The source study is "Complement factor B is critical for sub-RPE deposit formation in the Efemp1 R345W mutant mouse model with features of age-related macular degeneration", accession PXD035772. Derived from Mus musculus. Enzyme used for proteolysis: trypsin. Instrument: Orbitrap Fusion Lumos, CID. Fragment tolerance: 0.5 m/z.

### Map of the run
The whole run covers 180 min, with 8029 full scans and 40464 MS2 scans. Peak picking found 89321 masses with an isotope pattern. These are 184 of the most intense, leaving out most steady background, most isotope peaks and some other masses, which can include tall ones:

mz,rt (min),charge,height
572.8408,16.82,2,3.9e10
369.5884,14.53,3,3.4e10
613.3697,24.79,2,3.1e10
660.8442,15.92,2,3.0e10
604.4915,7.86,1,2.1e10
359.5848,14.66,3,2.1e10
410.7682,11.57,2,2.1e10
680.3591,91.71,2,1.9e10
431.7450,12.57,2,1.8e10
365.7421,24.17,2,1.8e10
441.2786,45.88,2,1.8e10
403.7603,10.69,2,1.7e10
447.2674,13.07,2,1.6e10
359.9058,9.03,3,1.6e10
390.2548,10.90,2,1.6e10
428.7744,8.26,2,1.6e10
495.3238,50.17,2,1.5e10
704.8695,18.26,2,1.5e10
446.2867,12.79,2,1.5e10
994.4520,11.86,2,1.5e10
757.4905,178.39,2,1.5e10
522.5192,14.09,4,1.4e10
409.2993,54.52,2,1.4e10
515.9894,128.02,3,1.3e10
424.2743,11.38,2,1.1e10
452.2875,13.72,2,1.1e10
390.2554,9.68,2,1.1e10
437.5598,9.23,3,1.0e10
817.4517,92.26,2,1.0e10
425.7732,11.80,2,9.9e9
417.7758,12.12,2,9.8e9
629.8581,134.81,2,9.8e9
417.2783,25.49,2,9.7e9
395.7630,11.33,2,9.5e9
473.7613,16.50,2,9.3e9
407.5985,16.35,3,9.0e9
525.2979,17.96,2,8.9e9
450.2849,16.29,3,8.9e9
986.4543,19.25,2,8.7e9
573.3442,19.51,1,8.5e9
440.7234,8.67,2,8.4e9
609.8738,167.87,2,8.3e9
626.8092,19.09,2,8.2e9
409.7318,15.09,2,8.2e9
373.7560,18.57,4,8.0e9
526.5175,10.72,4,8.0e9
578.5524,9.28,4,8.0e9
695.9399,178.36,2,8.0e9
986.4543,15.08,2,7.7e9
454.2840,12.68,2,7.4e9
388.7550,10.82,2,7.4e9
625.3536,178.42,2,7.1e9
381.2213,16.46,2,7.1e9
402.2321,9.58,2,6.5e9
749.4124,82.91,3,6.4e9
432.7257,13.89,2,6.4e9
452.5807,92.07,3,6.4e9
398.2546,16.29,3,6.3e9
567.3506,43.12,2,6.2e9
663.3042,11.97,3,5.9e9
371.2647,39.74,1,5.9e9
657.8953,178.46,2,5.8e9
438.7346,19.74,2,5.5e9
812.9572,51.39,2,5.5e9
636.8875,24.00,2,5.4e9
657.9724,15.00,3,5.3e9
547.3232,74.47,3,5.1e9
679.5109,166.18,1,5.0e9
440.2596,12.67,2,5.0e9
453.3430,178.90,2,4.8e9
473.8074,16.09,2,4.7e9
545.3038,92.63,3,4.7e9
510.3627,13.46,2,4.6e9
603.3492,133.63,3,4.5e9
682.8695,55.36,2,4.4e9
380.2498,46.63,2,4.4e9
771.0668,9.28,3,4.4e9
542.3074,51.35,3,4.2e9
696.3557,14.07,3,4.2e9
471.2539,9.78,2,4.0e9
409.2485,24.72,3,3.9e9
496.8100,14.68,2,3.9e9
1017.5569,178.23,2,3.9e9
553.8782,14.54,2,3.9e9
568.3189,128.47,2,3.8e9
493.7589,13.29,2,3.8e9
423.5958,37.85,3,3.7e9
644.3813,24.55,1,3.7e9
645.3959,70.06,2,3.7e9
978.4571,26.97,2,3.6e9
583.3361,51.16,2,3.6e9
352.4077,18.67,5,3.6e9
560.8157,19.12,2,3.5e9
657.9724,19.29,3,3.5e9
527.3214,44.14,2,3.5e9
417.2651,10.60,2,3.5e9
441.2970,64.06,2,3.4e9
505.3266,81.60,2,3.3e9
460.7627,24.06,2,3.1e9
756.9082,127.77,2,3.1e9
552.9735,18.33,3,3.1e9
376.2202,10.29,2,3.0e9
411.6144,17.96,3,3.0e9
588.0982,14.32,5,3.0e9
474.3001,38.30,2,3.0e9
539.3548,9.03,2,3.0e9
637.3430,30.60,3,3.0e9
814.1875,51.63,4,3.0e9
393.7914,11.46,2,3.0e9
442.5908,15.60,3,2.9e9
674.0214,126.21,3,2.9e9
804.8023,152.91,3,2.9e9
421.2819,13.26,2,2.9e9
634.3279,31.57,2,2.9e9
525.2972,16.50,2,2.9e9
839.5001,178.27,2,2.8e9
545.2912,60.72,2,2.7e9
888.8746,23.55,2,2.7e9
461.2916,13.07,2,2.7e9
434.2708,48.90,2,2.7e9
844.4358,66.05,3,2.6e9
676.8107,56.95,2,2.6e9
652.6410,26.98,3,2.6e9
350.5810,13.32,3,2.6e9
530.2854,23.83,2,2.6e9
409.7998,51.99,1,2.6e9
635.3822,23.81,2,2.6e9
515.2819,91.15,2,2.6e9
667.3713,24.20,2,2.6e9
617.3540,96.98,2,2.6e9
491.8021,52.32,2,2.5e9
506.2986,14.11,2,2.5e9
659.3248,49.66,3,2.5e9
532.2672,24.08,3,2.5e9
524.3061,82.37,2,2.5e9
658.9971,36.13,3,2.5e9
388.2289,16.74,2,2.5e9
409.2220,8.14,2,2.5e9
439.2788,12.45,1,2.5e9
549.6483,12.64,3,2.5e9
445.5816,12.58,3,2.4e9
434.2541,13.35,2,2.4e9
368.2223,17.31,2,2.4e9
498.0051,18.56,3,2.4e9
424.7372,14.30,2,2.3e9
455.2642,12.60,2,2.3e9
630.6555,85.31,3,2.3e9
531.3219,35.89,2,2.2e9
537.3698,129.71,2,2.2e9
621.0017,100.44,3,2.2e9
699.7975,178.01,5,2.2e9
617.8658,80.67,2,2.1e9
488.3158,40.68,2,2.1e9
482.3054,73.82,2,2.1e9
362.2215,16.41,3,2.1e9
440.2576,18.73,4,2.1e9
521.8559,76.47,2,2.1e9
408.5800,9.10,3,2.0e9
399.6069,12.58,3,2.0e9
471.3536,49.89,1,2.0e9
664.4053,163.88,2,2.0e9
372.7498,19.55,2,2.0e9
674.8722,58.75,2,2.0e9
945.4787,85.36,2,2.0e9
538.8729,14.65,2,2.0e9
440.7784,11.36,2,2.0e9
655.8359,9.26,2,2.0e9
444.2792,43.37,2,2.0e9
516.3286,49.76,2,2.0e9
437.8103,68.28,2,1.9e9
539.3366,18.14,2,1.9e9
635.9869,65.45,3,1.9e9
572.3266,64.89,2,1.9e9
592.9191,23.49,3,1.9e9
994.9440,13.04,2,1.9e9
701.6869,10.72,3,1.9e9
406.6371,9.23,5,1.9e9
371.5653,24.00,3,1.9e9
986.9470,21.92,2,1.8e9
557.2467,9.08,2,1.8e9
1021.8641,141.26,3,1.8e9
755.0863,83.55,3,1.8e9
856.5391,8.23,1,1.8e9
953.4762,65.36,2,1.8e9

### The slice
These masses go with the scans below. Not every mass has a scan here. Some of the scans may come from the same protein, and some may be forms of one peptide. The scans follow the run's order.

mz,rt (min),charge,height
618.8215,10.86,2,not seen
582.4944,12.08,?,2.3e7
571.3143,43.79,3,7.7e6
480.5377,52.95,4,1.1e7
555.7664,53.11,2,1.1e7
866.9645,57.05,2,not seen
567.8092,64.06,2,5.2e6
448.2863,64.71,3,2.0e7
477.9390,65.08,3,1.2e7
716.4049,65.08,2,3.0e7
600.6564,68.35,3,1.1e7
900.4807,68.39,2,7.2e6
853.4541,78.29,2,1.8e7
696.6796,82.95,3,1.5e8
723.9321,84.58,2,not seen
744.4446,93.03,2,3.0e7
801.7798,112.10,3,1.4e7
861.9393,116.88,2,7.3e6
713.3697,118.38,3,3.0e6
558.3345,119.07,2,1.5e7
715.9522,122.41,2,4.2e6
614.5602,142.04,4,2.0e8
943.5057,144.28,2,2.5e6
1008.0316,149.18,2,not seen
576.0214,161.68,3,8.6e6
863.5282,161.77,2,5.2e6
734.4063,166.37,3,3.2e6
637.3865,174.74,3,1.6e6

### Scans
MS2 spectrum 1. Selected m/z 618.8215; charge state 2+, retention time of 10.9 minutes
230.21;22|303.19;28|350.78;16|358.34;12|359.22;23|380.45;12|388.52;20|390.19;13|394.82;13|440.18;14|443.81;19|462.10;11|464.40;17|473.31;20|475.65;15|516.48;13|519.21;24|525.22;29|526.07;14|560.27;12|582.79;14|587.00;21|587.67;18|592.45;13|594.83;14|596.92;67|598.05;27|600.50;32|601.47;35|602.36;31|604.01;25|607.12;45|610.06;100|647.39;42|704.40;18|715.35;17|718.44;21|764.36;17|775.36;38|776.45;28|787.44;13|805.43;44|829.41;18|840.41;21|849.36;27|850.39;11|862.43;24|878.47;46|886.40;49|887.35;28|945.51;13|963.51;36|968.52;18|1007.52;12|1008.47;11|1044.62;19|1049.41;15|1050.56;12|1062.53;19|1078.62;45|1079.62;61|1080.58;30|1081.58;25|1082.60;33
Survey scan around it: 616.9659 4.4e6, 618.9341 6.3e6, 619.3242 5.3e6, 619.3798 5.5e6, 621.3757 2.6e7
Explained peaks: 519.21 y5, 764.36 y8, 878.47 y9, 359.22 b1, 473.31 b2, 560.27 b3, 647.39 b4, 718.44 b5, 775.36 b6, 862.43 b7, 963.51 b8, 1062.53 b9, 945.51 b8-H2O, 1044.62 b9-H2O, 610.06 p-H2O²⁺
Match: [TMT6plex]-ENSSAGSTVR
Probability: 99%
Protein: A-kinase anchor protein SPHKAP (Sphkap, Q6NSW3)

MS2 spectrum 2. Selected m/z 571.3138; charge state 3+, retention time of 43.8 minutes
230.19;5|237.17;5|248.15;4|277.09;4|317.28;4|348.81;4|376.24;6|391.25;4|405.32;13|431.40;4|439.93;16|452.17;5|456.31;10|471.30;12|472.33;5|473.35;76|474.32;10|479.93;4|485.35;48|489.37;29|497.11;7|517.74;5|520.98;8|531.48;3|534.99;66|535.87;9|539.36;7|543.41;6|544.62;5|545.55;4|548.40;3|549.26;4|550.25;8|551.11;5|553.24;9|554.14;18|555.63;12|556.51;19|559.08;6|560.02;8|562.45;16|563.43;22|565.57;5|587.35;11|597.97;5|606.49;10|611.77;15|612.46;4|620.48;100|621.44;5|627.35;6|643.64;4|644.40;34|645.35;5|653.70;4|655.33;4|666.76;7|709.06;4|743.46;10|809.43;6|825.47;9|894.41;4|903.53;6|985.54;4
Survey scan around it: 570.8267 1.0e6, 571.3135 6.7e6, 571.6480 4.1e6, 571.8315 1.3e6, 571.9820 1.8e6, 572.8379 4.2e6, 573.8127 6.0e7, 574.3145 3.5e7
Explained peaks: 376.24 y1, 473.35 y2, 587.35 y3, 644.40 y4, 743.46 y5, 903.53 y6, 809.43 b5, 405.32 b5²⁺, 485.35 b6²⁺, 534.99 b7²⁺, 563.43 b8²⁺, 620.48 b9²⁺, 456.31 y2-NH3, 627.35 y4-NH3, 550.25 b3-H2O, 611.77 b9-NH3²⁺ or b9-H2O²⁺, 474.32 y2 isotope, 645.35 y4 isotope
Match: [TMT6plex]-HNSQLC[Carbamidomethyl]VGNPK[TMT6plex]
Probability: 99%
Protein: Chymase (Cma1, P21844)

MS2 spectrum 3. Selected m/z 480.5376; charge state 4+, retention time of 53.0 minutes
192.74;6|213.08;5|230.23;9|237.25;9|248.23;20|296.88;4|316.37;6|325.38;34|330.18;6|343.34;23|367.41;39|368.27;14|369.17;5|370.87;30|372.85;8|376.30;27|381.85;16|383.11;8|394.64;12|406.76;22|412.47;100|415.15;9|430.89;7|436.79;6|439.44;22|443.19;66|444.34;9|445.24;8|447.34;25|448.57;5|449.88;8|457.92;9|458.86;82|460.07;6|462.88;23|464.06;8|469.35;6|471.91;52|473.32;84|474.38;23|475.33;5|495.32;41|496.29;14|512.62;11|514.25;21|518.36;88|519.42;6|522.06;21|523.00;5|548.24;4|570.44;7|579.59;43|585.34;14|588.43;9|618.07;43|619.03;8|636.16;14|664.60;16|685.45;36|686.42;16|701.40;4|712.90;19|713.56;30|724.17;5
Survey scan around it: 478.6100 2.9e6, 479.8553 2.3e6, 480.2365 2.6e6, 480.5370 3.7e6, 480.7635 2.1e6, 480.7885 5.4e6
Explained peaks: 376.30 y1, 473.32 y2, 237.25 y2²⁺, 588.43 y3, 685.45 y4, 343.34 y4²⁺, 522.06 y5²⁺, 579.59 y6²⁺, 636.16 y7²⁺, 664.60 y8²⁺, 712.90 y9²⁺, 518.36 y10³⁺, 367.41 b1, 495.32 b2, 248.23 b2²⁺, 325.38 b4²⁺, 381.85 b5²⁺, 439.44 b6²⁺, 618.07 b7²⁺, 412.47 b7³⁺, 724.17 b9²⁺, 474.38 y2 isotope, 496.29 b2 isotope, 686.42 y4 isotope
Match: [TMT6plex]-HQPGIDK[TMT6plex]PDPK[TMT6plex]
Probability: 99%
Protein: Interferon regulatory factor 2 (Irf2, P23906)

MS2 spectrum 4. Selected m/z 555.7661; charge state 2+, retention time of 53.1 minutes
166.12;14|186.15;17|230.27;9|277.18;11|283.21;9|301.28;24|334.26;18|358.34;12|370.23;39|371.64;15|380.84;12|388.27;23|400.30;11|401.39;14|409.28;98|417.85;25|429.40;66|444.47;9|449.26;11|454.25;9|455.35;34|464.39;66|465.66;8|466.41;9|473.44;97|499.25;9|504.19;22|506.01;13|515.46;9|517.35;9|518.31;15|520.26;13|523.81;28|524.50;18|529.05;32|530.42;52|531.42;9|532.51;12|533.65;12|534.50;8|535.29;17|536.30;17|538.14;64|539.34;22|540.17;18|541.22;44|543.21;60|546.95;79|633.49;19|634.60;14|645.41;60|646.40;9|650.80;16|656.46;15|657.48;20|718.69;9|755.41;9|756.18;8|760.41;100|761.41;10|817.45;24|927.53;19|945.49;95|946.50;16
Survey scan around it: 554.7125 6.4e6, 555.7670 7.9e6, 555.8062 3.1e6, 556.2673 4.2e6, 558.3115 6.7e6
Explained peaks: 166.12 y1, 301.28 b1, 358.34 b2, 429.40 b3, 645.41 b5, 760.41 b6, 817.45 b7, 945.49 b8, 277.18 y2-NH3, 449.26 y4-NH3, 535.29 y5-H2O, 536.30 y5-NH3, 927.53 b8-H2O, 401.39 a3, 546.95 p-H2O²⁺, 646.40 b5 isotope, 761.41 b6 isotope, 946.50 b8 isotope
Match: [TMT6plex]-AGAESDGQF
Probability: 99%
Protein: ATP synthase F(0) complex subunit k, mitochondrial (Atp5mk, Q78IK2)

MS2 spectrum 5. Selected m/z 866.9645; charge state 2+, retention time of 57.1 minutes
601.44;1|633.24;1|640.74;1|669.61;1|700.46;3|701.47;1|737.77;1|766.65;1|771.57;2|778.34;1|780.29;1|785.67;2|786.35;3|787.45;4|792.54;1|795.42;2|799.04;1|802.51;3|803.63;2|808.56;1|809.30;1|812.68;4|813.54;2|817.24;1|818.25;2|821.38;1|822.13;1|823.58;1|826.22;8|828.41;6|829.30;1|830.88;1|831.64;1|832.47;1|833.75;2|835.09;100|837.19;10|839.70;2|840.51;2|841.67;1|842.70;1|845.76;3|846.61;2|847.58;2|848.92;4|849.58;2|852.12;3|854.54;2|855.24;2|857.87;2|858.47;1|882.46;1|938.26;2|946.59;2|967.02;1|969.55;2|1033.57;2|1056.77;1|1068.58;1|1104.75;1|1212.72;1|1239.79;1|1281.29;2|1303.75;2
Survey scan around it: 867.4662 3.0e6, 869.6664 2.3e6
Explained peaks: 849.58 y7, 1033.57 y9, 700.46 b5, 787.45 b6, 701.47 b5 isotope
Match: [TMT6plex]-TVGNVSPTAQM[Oxidation]VQR
Probability: 90%
Protein: RNA-binding protein 7 (Rbm7, Q9CQT2)

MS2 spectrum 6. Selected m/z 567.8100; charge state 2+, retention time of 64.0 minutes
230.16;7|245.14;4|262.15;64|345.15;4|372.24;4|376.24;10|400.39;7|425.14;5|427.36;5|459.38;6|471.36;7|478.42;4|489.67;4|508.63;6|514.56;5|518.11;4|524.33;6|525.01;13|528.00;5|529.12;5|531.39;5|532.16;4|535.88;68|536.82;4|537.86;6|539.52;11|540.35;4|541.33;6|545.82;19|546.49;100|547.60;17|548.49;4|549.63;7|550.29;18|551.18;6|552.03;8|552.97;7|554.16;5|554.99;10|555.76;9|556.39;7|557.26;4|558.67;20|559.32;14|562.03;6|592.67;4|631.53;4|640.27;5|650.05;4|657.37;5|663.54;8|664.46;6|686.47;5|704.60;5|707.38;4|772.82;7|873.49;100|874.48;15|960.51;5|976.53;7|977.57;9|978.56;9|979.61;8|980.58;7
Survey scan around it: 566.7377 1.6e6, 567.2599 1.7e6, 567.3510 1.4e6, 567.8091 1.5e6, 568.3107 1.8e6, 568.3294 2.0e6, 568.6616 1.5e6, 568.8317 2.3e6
Explained peaks: 262.15 y2, 372.24 b2, 471.36 b3, 657.37 b4, 873.49 b6, 960.51 b7, 245.14 y2-NH3, 558.67 p-H2O²⁺, 874.48 b6 isotope
Match: [TMT6plex]-AAVWTDSR
Probability: 90%
Protein: Xaa-Pro aminopeptidase 2 (Xpnpep2, B1AVD1)

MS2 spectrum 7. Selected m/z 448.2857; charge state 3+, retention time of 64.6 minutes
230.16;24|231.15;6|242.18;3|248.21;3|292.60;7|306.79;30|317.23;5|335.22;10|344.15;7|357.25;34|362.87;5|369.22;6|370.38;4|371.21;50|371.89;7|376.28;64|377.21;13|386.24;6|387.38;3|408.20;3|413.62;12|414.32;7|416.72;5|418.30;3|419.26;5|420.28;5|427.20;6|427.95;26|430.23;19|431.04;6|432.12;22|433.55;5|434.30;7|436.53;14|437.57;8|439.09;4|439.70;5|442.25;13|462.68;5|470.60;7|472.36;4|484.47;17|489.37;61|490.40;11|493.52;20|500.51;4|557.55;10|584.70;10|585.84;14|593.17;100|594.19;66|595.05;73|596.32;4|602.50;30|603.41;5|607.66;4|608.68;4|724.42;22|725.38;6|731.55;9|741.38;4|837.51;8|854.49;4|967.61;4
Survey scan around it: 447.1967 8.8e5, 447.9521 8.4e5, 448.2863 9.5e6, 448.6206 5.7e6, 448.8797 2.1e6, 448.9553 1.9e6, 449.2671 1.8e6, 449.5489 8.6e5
Explained peaks: 376.28 y1, 489.37 y2, 602.50 y3, 731.55 y4, 386.24 b1, 306.79 b3²⁺, 741.38 b4, 371.21 b4²⁺, 854.49 b5, 427.95 b5²⁺, 967.61 b6, 484.47 b6²⁺, 472.36 y2-NH3, 357.25 y4-H2O²⁺, 724.42 b4-NH3, 442.25 p-H2O³⁺, 377.21 y1 isotope, 490.40 y2 isotope, 603.41 y3 isotope, 725.38 b4-NH3 isotope
Match: [TMT6plex]-RPEEIIK[TMT6plex]
Probability: 99%
Protein: MAGUK p55 subfamily member 7 (Mpp7, Q8BVD5)

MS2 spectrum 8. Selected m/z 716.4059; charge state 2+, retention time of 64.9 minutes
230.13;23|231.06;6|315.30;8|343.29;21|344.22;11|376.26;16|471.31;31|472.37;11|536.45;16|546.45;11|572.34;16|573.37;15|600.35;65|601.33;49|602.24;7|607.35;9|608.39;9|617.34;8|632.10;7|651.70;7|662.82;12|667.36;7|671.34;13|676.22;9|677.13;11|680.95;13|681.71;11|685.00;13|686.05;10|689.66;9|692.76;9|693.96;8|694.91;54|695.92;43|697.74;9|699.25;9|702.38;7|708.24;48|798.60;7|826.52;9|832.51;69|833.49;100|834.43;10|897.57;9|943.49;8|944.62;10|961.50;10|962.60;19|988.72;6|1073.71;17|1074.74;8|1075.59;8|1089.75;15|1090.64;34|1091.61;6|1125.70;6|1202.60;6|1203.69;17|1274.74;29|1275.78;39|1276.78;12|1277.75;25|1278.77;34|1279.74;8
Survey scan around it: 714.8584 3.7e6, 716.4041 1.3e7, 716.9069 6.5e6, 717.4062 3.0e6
Explained peaks: 376.26 y1, 607.35 y3, 832.51 y5, 961.50 y6, 343.29 b1, 471.31 b2, 600.35 b3, 943.49 y6-H2O, 315.30 a1, 572.34 a3, 536.45 y2 or y7-H2O²⁺, 708.24 p-NH3²⁺, 472.37 b2 isotope
Match: [TMT6plex]-LQEPQAC[Carbamidomethyl]K[TMT6plex]
Probability: 99%
Protein: Chymase (Cma1, P21844)

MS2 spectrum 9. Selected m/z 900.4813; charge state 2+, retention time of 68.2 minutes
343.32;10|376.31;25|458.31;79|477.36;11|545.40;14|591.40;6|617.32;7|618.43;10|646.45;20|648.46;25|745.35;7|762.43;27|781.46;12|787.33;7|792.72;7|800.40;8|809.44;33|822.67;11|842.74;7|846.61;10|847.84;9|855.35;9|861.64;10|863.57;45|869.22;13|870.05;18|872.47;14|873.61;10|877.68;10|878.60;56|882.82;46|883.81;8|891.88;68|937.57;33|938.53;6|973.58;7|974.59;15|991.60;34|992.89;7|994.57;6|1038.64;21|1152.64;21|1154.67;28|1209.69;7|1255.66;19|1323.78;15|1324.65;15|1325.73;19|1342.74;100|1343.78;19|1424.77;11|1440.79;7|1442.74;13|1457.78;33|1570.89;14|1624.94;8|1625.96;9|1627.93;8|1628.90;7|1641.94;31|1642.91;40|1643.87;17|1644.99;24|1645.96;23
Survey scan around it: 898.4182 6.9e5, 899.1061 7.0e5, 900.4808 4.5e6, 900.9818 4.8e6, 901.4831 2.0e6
Explained peaks: 376.31 y1, 477.36 y2, 591.40 y3, 648.46 y4, 762.43 y5, 863.57 y6, 991.60 y7, 1154.67 y8, 1255.66 y9, 1342.74 y10, 1457.78 y11, 343.32 b1, 458.31 b2, 545.40 b3, 646.45 b4, 809.44 b5, 937.57 b6, 1038.64 b7, 1152.64 b8, 1209.69 b9, 1323.78 b10, 1424.77 b11, 745.35 y5-NH3, 973.58 y7-H2O, 974.59 y7-NH3, 1325.73 y10-NH3, 1440.79 y11-NH3, 618.43 a4, 781.46 a5, 891.88 p-H2O²⁺, 938.53 b6 isotope, 1324.65 b10 isotope, 1343.78 y10 isotope
Match: [TMT6plex]-LDSTYQTNGNTK[TMT6plex]
Probability: 99%
Protein: Torsin-1A-interacting protein 1 (Tor1aip1, Q921T2)

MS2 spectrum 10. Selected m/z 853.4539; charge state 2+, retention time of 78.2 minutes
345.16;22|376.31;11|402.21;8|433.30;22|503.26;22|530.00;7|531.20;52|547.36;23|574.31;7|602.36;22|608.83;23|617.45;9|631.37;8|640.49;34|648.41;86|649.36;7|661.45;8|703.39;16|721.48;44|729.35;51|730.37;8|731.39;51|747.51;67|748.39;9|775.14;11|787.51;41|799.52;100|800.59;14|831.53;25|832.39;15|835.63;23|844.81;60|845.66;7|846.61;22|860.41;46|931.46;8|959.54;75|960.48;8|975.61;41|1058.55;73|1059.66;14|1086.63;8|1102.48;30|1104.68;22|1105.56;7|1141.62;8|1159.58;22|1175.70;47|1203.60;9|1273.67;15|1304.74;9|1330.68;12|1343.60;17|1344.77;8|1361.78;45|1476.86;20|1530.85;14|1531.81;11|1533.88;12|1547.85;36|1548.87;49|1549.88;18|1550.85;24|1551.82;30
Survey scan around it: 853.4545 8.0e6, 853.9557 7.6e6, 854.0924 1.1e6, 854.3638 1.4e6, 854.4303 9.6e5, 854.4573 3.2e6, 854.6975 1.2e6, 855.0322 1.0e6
Explained peaks: 376.31 y1, 433.30 y2, 547.36 y3, 648.41 y4, 747.51 y5, 846.61 y6, 975.61 y7, 1104.68 y8, 1175.70 y9, 1304.74 y10, 1361.78 y11, 345.16 b1, 402.21 b2, 531.20 b3, 602.36 b4, 731.39 b5, 860.41 b6, 959.54 b7, 1058.55 b8, 1159.58 b9, 1273.67 b10, 1330.68 b11, 631.37 y4-NH3, 1086.63 y8-H2O, 1141.62 b9-H2O, 503.26 a3, 574.31 a4, 703.39 a5, 931.46 a7, 844.81 p-H2O²⁺, 649.36 y4 isotope, 748.39 y5 isotope, 960.48 b7 isotope, 1059.66 b8 isotope, 1105.56 y8 isotope
Match: [TMT6plex]-DGEAEEVVTNGK[TMT6plex]
Probability: 99%
Protein: Protein-arginine deiminase type-2 (Padi2, Q08642)

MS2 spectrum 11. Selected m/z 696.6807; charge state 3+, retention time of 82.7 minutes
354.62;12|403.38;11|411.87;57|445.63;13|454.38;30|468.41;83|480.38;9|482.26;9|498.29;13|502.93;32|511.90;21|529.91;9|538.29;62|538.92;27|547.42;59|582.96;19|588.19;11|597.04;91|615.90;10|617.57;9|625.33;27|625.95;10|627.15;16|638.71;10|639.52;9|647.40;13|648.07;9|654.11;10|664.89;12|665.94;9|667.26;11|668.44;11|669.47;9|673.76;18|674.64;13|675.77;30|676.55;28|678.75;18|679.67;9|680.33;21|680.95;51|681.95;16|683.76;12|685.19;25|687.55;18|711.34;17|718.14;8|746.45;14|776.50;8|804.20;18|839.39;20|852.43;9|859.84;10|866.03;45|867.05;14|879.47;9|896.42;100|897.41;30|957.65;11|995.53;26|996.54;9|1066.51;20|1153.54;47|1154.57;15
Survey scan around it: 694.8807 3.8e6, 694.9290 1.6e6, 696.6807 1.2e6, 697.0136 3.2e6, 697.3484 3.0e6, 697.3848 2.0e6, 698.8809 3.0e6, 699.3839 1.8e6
Explained peaks: 482.26 y3, 711.34 y5, 839.39 y6, 896.42 y7, 995.53 y8, 498.29 y8²⁺, 1066.51 y9, 1153.54 y10, 480.38 b2, 411.87 b5²⁺, 468.41 b6²⁺, 511.90 b7²⁺, 547.42 b8²⁺, 597.04 b9²⁺, 746.45 b12²⁺, 804.20 b13²⁺, 957.65 b15²⁺, 538.29 b8-H2O²⁺, 897.41 y7 isotope, 996.54 y8 isotope, 1154.57 y10 isotope
Match: [TMT6plex]-LHNNNISAVGQNDFC[Carbamidomethyl]R
Probability: 99%
Protein: Decorin (Dcn, P28654)

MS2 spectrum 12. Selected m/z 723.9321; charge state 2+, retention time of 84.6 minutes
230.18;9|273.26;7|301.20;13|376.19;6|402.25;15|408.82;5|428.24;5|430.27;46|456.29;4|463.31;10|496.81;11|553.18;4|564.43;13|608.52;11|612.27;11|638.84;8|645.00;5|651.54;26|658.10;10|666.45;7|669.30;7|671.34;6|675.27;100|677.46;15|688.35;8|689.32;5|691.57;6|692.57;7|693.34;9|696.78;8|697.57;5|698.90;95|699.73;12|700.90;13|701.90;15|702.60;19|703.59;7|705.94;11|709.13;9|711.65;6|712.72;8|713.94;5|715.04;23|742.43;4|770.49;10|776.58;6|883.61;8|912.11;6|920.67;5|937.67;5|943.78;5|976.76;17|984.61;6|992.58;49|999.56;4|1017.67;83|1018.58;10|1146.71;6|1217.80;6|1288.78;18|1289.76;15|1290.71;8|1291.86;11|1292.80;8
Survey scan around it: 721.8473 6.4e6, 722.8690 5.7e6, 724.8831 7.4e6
Explained peaks: 376.19 y1, 463.31 y2, 564.43 y3, 677.46 y4, 776.58 y5, 920.67 y7, 1017.67 y8, 1146.71 y9, 301.20 b1, 430.27 b2, 671.34 b5, 770.49 b6, 883.61 b7, 984.61 b8, 999.56 y8-H2O, 273.26 a1, 402.25 a2, 742.43 a6, 715.04 p-H2O²⁺, 1018.58 y8 isotope
Match: [TMT6plex]-AEPGSVITSK[TMT6plex]
Probability: 99%
Protein: Paired immunoglobulin-like receptor B (Pirb, P97484)

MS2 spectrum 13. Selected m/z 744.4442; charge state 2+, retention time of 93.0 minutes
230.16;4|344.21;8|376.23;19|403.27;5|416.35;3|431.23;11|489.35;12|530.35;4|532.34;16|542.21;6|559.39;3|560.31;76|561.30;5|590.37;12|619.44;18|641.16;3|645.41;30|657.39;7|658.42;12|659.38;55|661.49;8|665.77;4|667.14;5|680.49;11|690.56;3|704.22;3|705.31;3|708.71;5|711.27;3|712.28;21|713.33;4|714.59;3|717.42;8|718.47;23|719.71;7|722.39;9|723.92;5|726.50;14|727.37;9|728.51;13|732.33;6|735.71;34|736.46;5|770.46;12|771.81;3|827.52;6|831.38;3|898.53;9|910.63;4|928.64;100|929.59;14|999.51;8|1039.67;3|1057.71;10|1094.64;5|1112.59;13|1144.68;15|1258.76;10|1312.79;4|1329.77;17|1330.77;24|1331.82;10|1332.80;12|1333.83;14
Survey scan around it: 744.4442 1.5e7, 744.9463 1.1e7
Explained peaks: 376.23 y1, 489.35 y2, 590.37 y3, 661.49 y4, 718.47 y5, 416.35 y6²⁺, 928.64 y7, 1057.71 y8, 1144.68 y9, 344.21 b1, 431.23 b2, 560.31 b3, 657.39 b4, 770.46 b5, 827.52 b6, 898.53 b7, 999.51 b8, 1112.59 b9, 910.63 y7-H2O, 1039.67 y8-H2O, 542.21 b3-H2O, 1094.64 b9-H2O, 403.27 a2, 532.34 a3, 735.71 p-H2O²⁺, 561.30 b3 isotope, 929.59 y7 isotope
Match: [TMT6plex]-NSEPLGATIK[TMT6plex]
Probability: 99%
Protein: MAGUK p55 subfamily member 7 (Mpp7, Q8BVD5)

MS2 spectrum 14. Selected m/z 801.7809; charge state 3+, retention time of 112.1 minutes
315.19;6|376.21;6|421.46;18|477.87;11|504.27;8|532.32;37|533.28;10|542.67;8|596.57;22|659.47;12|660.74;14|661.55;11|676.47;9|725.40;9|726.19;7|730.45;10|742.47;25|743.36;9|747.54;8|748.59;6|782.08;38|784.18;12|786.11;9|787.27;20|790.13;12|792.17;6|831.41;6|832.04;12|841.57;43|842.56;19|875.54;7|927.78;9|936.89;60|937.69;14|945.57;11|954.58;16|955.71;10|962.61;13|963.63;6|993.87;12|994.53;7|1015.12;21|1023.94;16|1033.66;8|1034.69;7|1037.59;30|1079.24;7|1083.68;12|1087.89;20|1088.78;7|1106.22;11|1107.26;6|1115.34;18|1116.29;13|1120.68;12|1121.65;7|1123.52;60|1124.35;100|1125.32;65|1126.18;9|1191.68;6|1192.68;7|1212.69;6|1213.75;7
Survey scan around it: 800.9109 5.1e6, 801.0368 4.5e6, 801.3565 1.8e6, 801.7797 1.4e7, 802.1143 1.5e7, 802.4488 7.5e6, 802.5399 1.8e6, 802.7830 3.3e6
Explained peaks: 376.21 y1, 676.47 y4, 747.54 y5, 875.54 y6, 962.61 y7, 1033.66 y8, 1120.68 y9, 1191.68 y10, 596.57 y10²⁺, 660.74 y11²⁺, 782.08 y13²⁺, 831.41 y14²⁺, 993.87 y17²⁺, 315.19 b4²⁺, 742.47 b5, 841.57 b6, 421.46 b6²⁺, 954.58 b7, 1083.68 b8, 1212.69 b9, 659.47 y4-NH3, 730.45 y5-NH3, 945.57 y7-NH3, 504.27 a3, 532.32 b3 or y2, 725.40 y12²⁺ or b5-NH3, 927.78 y16-H2O²⁺ or b17-H2O²⁺, 936.89 y16²⁺ or b17²⁺, 743.36 b5 isotope, 842.56 b6 isotope, 955.71 b7 isotope, 963.63 y7 isotope, 1034.69 y8 isotope, 1121.65 y9 isotope
Match: [TMT6plex]-TSNPLVLEEASASQAGSRK[TMT6plex]
Probability: 99%
Protein: ATP-binding cassette sub-family F member 3 (Abcf3, Q8K268)

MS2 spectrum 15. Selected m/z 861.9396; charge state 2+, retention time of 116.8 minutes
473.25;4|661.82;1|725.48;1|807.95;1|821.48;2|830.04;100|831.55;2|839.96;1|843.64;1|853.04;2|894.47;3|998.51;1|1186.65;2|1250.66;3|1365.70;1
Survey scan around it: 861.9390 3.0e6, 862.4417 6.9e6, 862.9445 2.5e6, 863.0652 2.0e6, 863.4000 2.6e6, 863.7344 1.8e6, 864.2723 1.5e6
Explained peaks: 894.47 y7, 1250.66 y10, 473.25 b2, 853.04 p-H2O²⁺
Match: [TMT6plex]-QDLQDMSQM[Oxidation]ILR
Probability: 45%
Other candidates: [TMT6plex]-QDLQDM[Oxidation]SQMILR - 45%
These differ only in where the modification sits.
Protein: Protein-arginine deiminase type-2 (Padi2, Q08642)

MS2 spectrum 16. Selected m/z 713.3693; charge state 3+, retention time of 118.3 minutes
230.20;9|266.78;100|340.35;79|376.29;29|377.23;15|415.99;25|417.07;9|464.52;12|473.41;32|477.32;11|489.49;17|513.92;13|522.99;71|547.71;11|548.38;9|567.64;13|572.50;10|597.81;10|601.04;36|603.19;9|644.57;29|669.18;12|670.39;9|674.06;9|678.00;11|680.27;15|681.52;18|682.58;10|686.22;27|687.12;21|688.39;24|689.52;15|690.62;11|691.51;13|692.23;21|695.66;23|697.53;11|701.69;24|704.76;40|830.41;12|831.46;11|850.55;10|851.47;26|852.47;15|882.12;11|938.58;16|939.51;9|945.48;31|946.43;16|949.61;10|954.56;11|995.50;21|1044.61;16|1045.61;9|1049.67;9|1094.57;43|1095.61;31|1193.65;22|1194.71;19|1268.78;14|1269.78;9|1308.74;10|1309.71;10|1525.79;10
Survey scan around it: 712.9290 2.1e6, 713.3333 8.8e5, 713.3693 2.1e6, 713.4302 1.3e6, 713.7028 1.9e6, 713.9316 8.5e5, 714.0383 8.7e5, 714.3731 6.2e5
Explained peaks: 376.29 y1, 266.78 y2²⁺, 340.35 y3²⁺, 830.41 y4, 415.99 y4²⁺, 945.48 y5, 473.41 y5²⁺, 1044.61 y6, 522.99 y6²⁺, 572.50 y7²⁺, 601.04 y8²⁺, 644.57 y9²⁺, 688.39 b5, 851.47 b6, 938.58 b7, 995.50 b8, 1094.57 b9, 547.71 b9²⁺, 1193.65 b10, 597.81 b10²⁺, 1308.74 b11, 489.49 b8-H2O²⁺, 882.12 b14²⁺ or y13-H2O²⁺, 852.47 b6 isotope, 939.51 b7 isotope, 946.43 y5 isotope, 1045.61 y6 isotope, 1095.61 b9 isotope, 1194.71 b10 isotope, 1309.71 b11 isotope
Match: [TMT6plex]-AGQTTYSGVVDC[Trioxidation]FRK[TMT6plex]
Probability: 85%
Protein: Electrogenic aspartate/glutamate antiporter SLC25A12, mitochondrial (Slc25a12, Q8BH59)

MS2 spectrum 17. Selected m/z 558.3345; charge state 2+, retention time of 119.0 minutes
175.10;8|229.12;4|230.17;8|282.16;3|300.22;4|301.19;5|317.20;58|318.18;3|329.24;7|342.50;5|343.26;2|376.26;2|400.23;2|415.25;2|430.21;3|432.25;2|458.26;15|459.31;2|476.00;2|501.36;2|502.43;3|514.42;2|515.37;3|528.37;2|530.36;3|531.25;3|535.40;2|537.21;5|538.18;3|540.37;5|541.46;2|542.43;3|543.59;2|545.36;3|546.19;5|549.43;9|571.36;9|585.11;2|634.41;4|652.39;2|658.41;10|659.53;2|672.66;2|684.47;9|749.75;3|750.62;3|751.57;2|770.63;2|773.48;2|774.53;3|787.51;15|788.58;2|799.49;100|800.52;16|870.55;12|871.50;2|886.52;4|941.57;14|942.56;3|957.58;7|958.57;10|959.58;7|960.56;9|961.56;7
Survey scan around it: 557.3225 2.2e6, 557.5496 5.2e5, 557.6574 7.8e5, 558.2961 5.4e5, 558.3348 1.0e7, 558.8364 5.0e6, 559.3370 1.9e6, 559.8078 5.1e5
Explained peaks: 175.10 y1, 317.20 y3, 432.25 y4, 545.36 y5, 658.41 y6, 787.51 y7, 329.24 b1, 458.26 b2, 571.36 b3, 684.47 b4, 799.49 b5, 870.55 b6, 941.57 b7, 229.12 y2-NH3, 300.22 y3-NH3, 301.19 a1, 430.21 a2, 549.43 p-H2O²⁺, 459.31 b2 isotope, 659.53 y6 isotope, 788.58 y7 isotope, 800.52 b5 isotope, 871.50 b6 isotope, 942.56 b7 isotope
Match: [TMT6plex]-VELLDAAR
Probability: 99%
Protein: N-acylglucosamine 2-epimerase (Renbp, P82343)

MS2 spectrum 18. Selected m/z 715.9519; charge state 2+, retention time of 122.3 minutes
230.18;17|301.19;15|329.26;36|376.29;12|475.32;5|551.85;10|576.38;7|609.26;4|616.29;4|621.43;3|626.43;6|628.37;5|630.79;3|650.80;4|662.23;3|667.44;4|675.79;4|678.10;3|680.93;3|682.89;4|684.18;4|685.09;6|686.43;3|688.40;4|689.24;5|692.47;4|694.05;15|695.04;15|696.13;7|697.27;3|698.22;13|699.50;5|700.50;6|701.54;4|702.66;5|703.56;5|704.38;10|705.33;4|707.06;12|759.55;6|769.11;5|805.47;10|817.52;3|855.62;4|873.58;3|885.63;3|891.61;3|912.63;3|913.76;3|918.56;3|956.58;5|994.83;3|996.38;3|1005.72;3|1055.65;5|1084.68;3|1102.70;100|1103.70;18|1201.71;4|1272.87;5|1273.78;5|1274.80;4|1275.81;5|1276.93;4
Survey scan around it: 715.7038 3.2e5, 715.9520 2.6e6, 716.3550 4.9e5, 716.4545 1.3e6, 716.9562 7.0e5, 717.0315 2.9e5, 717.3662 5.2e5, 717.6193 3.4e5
Explained peaks: 376.29 y1, 475.32 y2, 576.38 y3, 704.38 y4, 805.47 y5, 918.56 y6, 1005.72 y7, 1102.70 y8, 551.85 y8²⁺, 329.26 b1, 626.43 b4, 855.62 b6, 956.58 b7, 1055.65 b8, 686.43 y4-H2O, 1084.68 y8-H2O, 301.19 a1, 699.50 a5, 707.06 p-H2O²⁺, 705.33 y4 isotope, 1103.70 y8 isotope
Match: [TMT6plex]-VPSLTQTVK[TMT6plex]
Probability: 99%
Protein: Proton-coupled zinc antiporter SLC30A9, mitochondrial (Slc30a9, F8WHL1)

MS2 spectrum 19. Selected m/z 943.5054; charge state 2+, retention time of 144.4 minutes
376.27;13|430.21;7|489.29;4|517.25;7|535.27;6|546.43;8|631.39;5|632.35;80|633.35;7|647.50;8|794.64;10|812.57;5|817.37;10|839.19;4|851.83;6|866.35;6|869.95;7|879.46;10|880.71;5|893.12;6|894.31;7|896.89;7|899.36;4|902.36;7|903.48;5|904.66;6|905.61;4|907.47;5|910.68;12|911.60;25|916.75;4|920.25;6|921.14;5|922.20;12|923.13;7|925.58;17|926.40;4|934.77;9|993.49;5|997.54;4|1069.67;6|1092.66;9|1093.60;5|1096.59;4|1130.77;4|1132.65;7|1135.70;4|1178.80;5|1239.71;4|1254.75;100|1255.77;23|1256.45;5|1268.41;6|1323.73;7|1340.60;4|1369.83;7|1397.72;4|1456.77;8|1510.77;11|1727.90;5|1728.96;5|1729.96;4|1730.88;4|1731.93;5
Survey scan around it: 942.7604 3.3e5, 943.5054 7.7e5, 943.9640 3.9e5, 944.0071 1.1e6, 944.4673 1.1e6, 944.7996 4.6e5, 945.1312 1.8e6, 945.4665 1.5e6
Explained peaks: 376.27 y1, 546.43 y3, 647.50 y4, 794.64 y5, 1069.67 y7, 1254.75 y9, 1369.83 y10, 1456.77 y11, 430.21 b2, 517.25 b3, 632.35 b4, 817.37 b6, 1092.66 b8, 1239.71 b9, 1340.60 b10, 1397.72 b11, 1510.77 b12, 904.66 y6-H2O, 1323.73 b10-NH3, 934.77 p-H2O²⁺, 633.35 b4 isotope, 1093.60 b8 isotope, 1255.77 y9 isotope
Match: [TMT6plex]-AESDGQFQFTGIK[TMT6plex]
Probability: 99%
Protein: ATP synthase F(0) complex subunit k, mitochondrial (Atp5mk, Q78IK2)

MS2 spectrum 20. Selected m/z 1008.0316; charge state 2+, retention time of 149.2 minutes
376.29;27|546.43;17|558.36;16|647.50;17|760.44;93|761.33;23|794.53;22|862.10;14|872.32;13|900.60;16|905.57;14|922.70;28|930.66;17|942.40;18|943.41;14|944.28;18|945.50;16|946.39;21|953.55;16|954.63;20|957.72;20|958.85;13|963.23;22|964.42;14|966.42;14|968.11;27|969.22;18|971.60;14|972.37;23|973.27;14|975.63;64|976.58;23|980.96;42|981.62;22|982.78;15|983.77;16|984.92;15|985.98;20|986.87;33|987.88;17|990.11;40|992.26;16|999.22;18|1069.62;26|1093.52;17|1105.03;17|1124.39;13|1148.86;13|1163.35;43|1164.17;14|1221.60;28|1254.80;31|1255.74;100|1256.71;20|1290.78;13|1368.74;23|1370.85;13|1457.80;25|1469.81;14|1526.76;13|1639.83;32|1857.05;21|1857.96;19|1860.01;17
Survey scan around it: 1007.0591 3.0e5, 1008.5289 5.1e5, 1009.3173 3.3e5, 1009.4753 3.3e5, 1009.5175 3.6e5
Relative to scan 19, the neutral mass is about 129.05 Da heavier. Recurring here: scan 19's y1, y3, y4, y5 and y7. Moved by the same mass: that scan's b6 to 946.39 (b8 here), b8 to 1221.60 (b10 here), b9 to 1368.74 (b11 here), b10 to 1469.81 (b12 here), b11 to 1526.76 (b13 here).
Explained peaks: 376.29 y1, 546.43 y3, 647.50 y4, 794.53 y5, 922.70 y6, 1069.62 y7, 1255.74 y9, 1370.85 y10, 1457.80 y11, 558.36 b4, 760.44 b6, 946.39 b8, 1093.52 b9, 1221.60 b10, 1368.74 b11, 1469.81 b12, 1526.76 b13, 1639.83 b14, 905.57 y6-NH3, 999.22 p-H2O²⁺, 761.33 b6 isotope, 1256.71 y9 isotope
Match: [TMT6plex]-AGAESDGQ[Deamidated]FQFTGIK[TMT6plex]
Probability: 95%
Protein: ATP synthase F(0) complex subunit k, mitochondrial (Atp5mk, Q78IK2)

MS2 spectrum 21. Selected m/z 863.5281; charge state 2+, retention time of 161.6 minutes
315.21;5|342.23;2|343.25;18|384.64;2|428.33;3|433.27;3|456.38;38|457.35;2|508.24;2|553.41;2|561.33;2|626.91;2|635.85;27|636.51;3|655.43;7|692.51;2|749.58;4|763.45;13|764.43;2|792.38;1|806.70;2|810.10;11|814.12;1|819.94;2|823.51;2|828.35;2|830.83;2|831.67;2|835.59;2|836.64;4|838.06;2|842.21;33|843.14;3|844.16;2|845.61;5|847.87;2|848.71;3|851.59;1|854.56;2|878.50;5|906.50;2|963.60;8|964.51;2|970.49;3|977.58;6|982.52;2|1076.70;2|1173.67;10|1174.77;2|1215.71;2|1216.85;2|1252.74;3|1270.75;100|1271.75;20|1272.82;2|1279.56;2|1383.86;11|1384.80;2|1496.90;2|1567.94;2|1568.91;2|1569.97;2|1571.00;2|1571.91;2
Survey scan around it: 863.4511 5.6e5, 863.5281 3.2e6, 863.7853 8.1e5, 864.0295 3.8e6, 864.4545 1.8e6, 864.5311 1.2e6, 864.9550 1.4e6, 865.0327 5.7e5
Explained peaks: 433.27 y2, 763.45 y5, 878.50 y6, 977.58 y7, 1173.67 y9, 1270.75 y10, 635.85 y10²⁺, 1383.86 y11, 343.25 b1, 456.38 b2, 749.58 b5, 848.71 b6, 963.60 b7, 1252.74 y10-H2O, 626.91 y10-H2O²⁺, 315.21 a1, 428.33 a2, 854.56 p-H2O²⁺, 457.35 b2 isotope, 764.43 y5 isotope, 964.51 b7 isotope, 1174.77 y9 isotope, 1271.75 y10 isotope, 1384.80 y11 isotope
Match: [TMT6plex]-LLPPVVDTTQGK[TMT6plex]
Probability: 99%
Protein: Carboxylesterase 1C (Ces1c, P23953)

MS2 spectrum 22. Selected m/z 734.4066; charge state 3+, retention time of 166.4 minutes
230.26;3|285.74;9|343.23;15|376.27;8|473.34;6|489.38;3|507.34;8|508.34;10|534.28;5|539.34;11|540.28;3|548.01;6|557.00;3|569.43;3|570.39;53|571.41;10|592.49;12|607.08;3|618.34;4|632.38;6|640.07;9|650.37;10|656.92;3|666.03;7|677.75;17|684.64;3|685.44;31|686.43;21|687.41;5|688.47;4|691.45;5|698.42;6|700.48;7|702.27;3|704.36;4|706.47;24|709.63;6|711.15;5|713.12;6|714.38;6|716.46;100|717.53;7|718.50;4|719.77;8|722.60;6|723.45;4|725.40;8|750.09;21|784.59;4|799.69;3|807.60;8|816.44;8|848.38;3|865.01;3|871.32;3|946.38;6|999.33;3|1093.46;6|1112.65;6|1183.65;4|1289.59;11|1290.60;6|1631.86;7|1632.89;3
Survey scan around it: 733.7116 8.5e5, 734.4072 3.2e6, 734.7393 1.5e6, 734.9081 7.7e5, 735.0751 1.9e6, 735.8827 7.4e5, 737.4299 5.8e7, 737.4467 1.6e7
Explained peaks: 376.27 y1, 473.34 y2, 570.39 y3, 285.74 y3²⁺, 685.44 y4, 784.59 y5, 343.23 b1, 539.34 b3, 1112.65 b9, 557.00 b9²⁺, 1183.65 b10, 592.49 b10²⁺, 666.03 b11²⁺, 1631.86 b14, 816.44 b14²⁺, 865.01 b15²⁺, 548.01 b9-H2O²⁺, 656.92 b11-H2O²⁺, 700.48 b12-H2O²⁺, 807.60 b14-H2O²⁺, 750.09 b13-H2O²⁺ or y13-NH3²⁺, 540.28 b3 isotope, 571.41 y3 isotope, 1632.89 b14 isotope
Match: [TMT6plex]-IPVFPNGSAAM[Oxidation]SVDPPK[TMT6plex]
Probability: 99%
Protein: Anion exchange protein (Slc4a7, J9RV59)

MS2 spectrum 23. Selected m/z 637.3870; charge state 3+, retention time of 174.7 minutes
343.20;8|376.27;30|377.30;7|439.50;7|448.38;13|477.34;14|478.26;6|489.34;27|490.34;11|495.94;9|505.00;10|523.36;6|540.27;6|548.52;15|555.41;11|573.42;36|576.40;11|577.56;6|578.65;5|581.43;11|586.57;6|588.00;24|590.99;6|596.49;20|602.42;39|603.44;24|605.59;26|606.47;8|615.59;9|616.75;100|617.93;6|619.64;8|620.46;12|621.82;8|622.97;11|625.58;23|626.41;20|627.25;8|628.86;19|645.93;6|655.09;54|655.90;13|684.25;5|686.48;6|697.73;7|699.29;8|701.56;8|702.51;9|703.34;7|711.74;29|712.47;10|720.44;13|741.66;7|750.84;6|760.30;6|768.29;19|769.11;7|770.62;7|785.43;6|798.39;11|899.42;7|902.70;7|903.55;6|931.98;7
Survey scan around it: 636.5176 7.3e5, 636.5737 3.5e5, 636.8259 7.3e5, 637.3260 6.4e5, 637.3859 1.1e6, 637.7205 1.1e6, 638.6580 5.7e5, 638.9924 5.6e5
Explained peaks: 376.27 y1, 489.34 y2, 602.42 y3, 701.56 y4, 902.70 y6, 448.38 b6²⁺, 505.00 b7²⁺, 548.52 b8²⁺, 605.59 b9²⁺, 655.09 b10²⁺, 711.74 b11²⁺, 768.29 b12²⁺, 495.94 b7-H2O²⁺, 596.49 b9-H2O²⁺, 702.51 b11-H2O²⁺, 377.30 y1 isotope, 490.34 y2 isotope
Match: [TMT6plex]-NELAHTLSNVILK[TMT6plex]
Probability: 99%
Protein: A-kinase anchor protein SPHKAP (Sphkap, Q6NSW3)

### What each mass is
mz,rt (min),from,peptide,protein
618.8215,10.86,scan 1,[TMT6plex]-ENSSAGSTVR,Sphkap
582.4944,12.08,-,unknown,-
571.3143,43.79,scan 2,[TMT6plex]-HNSQLC[Carbamidomethyl]VGNPK[TMT6plex],Cma1
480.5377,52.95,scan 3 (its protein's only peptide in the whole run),[TMT6plex]-HQPGIDK[TMT6plex]PDPK[TMT6plex],Irf2 (rests on one peptide)
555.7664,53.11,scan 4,[TMT6plex]-AGAESDGQF,Atp5mk
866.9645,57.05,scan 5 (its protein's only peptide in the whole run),[TMT6plex]-TVGNVSPTAQM[Oxidation]VQR,Rbm7 (rests on one peptide)
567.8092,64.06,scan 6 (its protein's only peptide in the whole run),[TMT6plex]-AAVWTDSR,Xpnpep2 (rests on one peptide)
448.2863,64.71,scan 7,[TMT6plex]-RPEEIIK[TMT6plex],Mpp7
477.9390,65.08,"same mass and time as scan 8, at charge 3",[TMT6plex]-LQEPQAC[Carbamidomethyl]K[TMT6plex],Cma1
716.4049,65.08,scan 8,[TMT6plex]-LQEPQAC[Carbamidomethyl]K[TMT6plex],Cma1
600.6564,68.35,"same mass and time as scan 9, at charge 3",[TMT6plex]-LDSTYQTNGNTK[TMT6plex],Tor1aip1
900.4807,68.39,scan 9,[TMT6plex]-LDSTYQTNGNTK[TMT6plex],Tor1aip1
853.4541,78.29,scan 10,[TMT6plex]-DGEAEEVVTNGK[TMT6plex],Padi2
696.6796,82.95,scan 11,[TMT6plex]-LHNNNISAVGQNDFC[Carbamidomethyl]R,Dcn
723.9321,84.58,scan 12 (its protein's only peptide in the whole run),[TMT6plex]-AEPGSVITSK[TMT6plex],Pirb (rests on one peptide)
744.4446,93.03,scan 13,[TMT6plex]-NSEPLGATIK[TMT6plex],Mpp7
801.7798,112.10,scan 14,[TMT6plex]-TSNPLVLEEASASQAGSRK[TMT6plex],Abcf3
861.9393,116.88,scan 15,[TMT6plex]-QDLQDMSQM[Oxidation]ILR (site uncertain),Padi2
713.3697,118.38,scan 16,[TMT6plex]-AGQTTYSGVVDC[Trioxidation]FRK[TMT6plex],Slc25a12
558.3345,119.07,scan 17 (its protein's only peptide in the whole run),[TMT6plex]-VELLDAAR,Renbp (rests on one peptide)
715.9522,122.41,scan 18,[TMT6plex]-VPSLTQTVK[TMT6plex],Slc30a9
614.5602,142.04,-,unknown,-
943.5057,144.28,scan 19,[TMT6plex]-AESDGQFQFTGIK[TMT6plex],Atp5mk
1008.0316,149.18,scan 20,[TMT6plex]-AGAESDGQ[Deamidated]FQFTGIK[TMT6plex],Atp5mk
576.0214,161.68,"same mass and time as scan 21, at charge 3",[TMT6plex]-LLPPVVDTTQGK[TMT6plex],Ces1c
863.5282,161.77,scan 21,[TMT6plex]-LLPPVVDTTQGK[TMT6plex],Ces1c
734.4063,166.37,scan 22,[TMT6plex]-IPVFPNGSAAM[Oxidation]SVDPPK[TMT6plex],Slc4a7
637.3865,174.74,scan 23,[TMT6plex]-NELAHTLSNVILK[TMT6plex],Sphkap

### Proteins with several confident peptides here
- Scans 1 and 23: 2 peptides of A-kinase anchor protein SPHKAP (Sphkap, Q6NSW3). These scans cover residues 665-677 and 969-978 of its 1687 residues.
- Scans 2 and 8: 2 peptides of Chymase (Cma1, P21844). These scans cover residues 169-176 and 183-193 of its 247 residues.
- Scans 4, 19 and 20: 3 peptides of ATP synthase F(0) complex subunit k, mitochondrial (Atp5mk, Q78IK2). These scans cover residues 2-16 of its 58 residues.
- Scans 7 and 13: 2 peptides of MAGUK p55 subfamily member 7 (Mpp7, Q8BVD5). These scans cover residues 145-154 and 197-203 of its 576 residues.
- Scans 10 and 15: 2 peptides of Protein-arginine deiminase type-2 (Padi2, Q08642). These scans cover residues 63-74 and 184-195 of its 673 residues.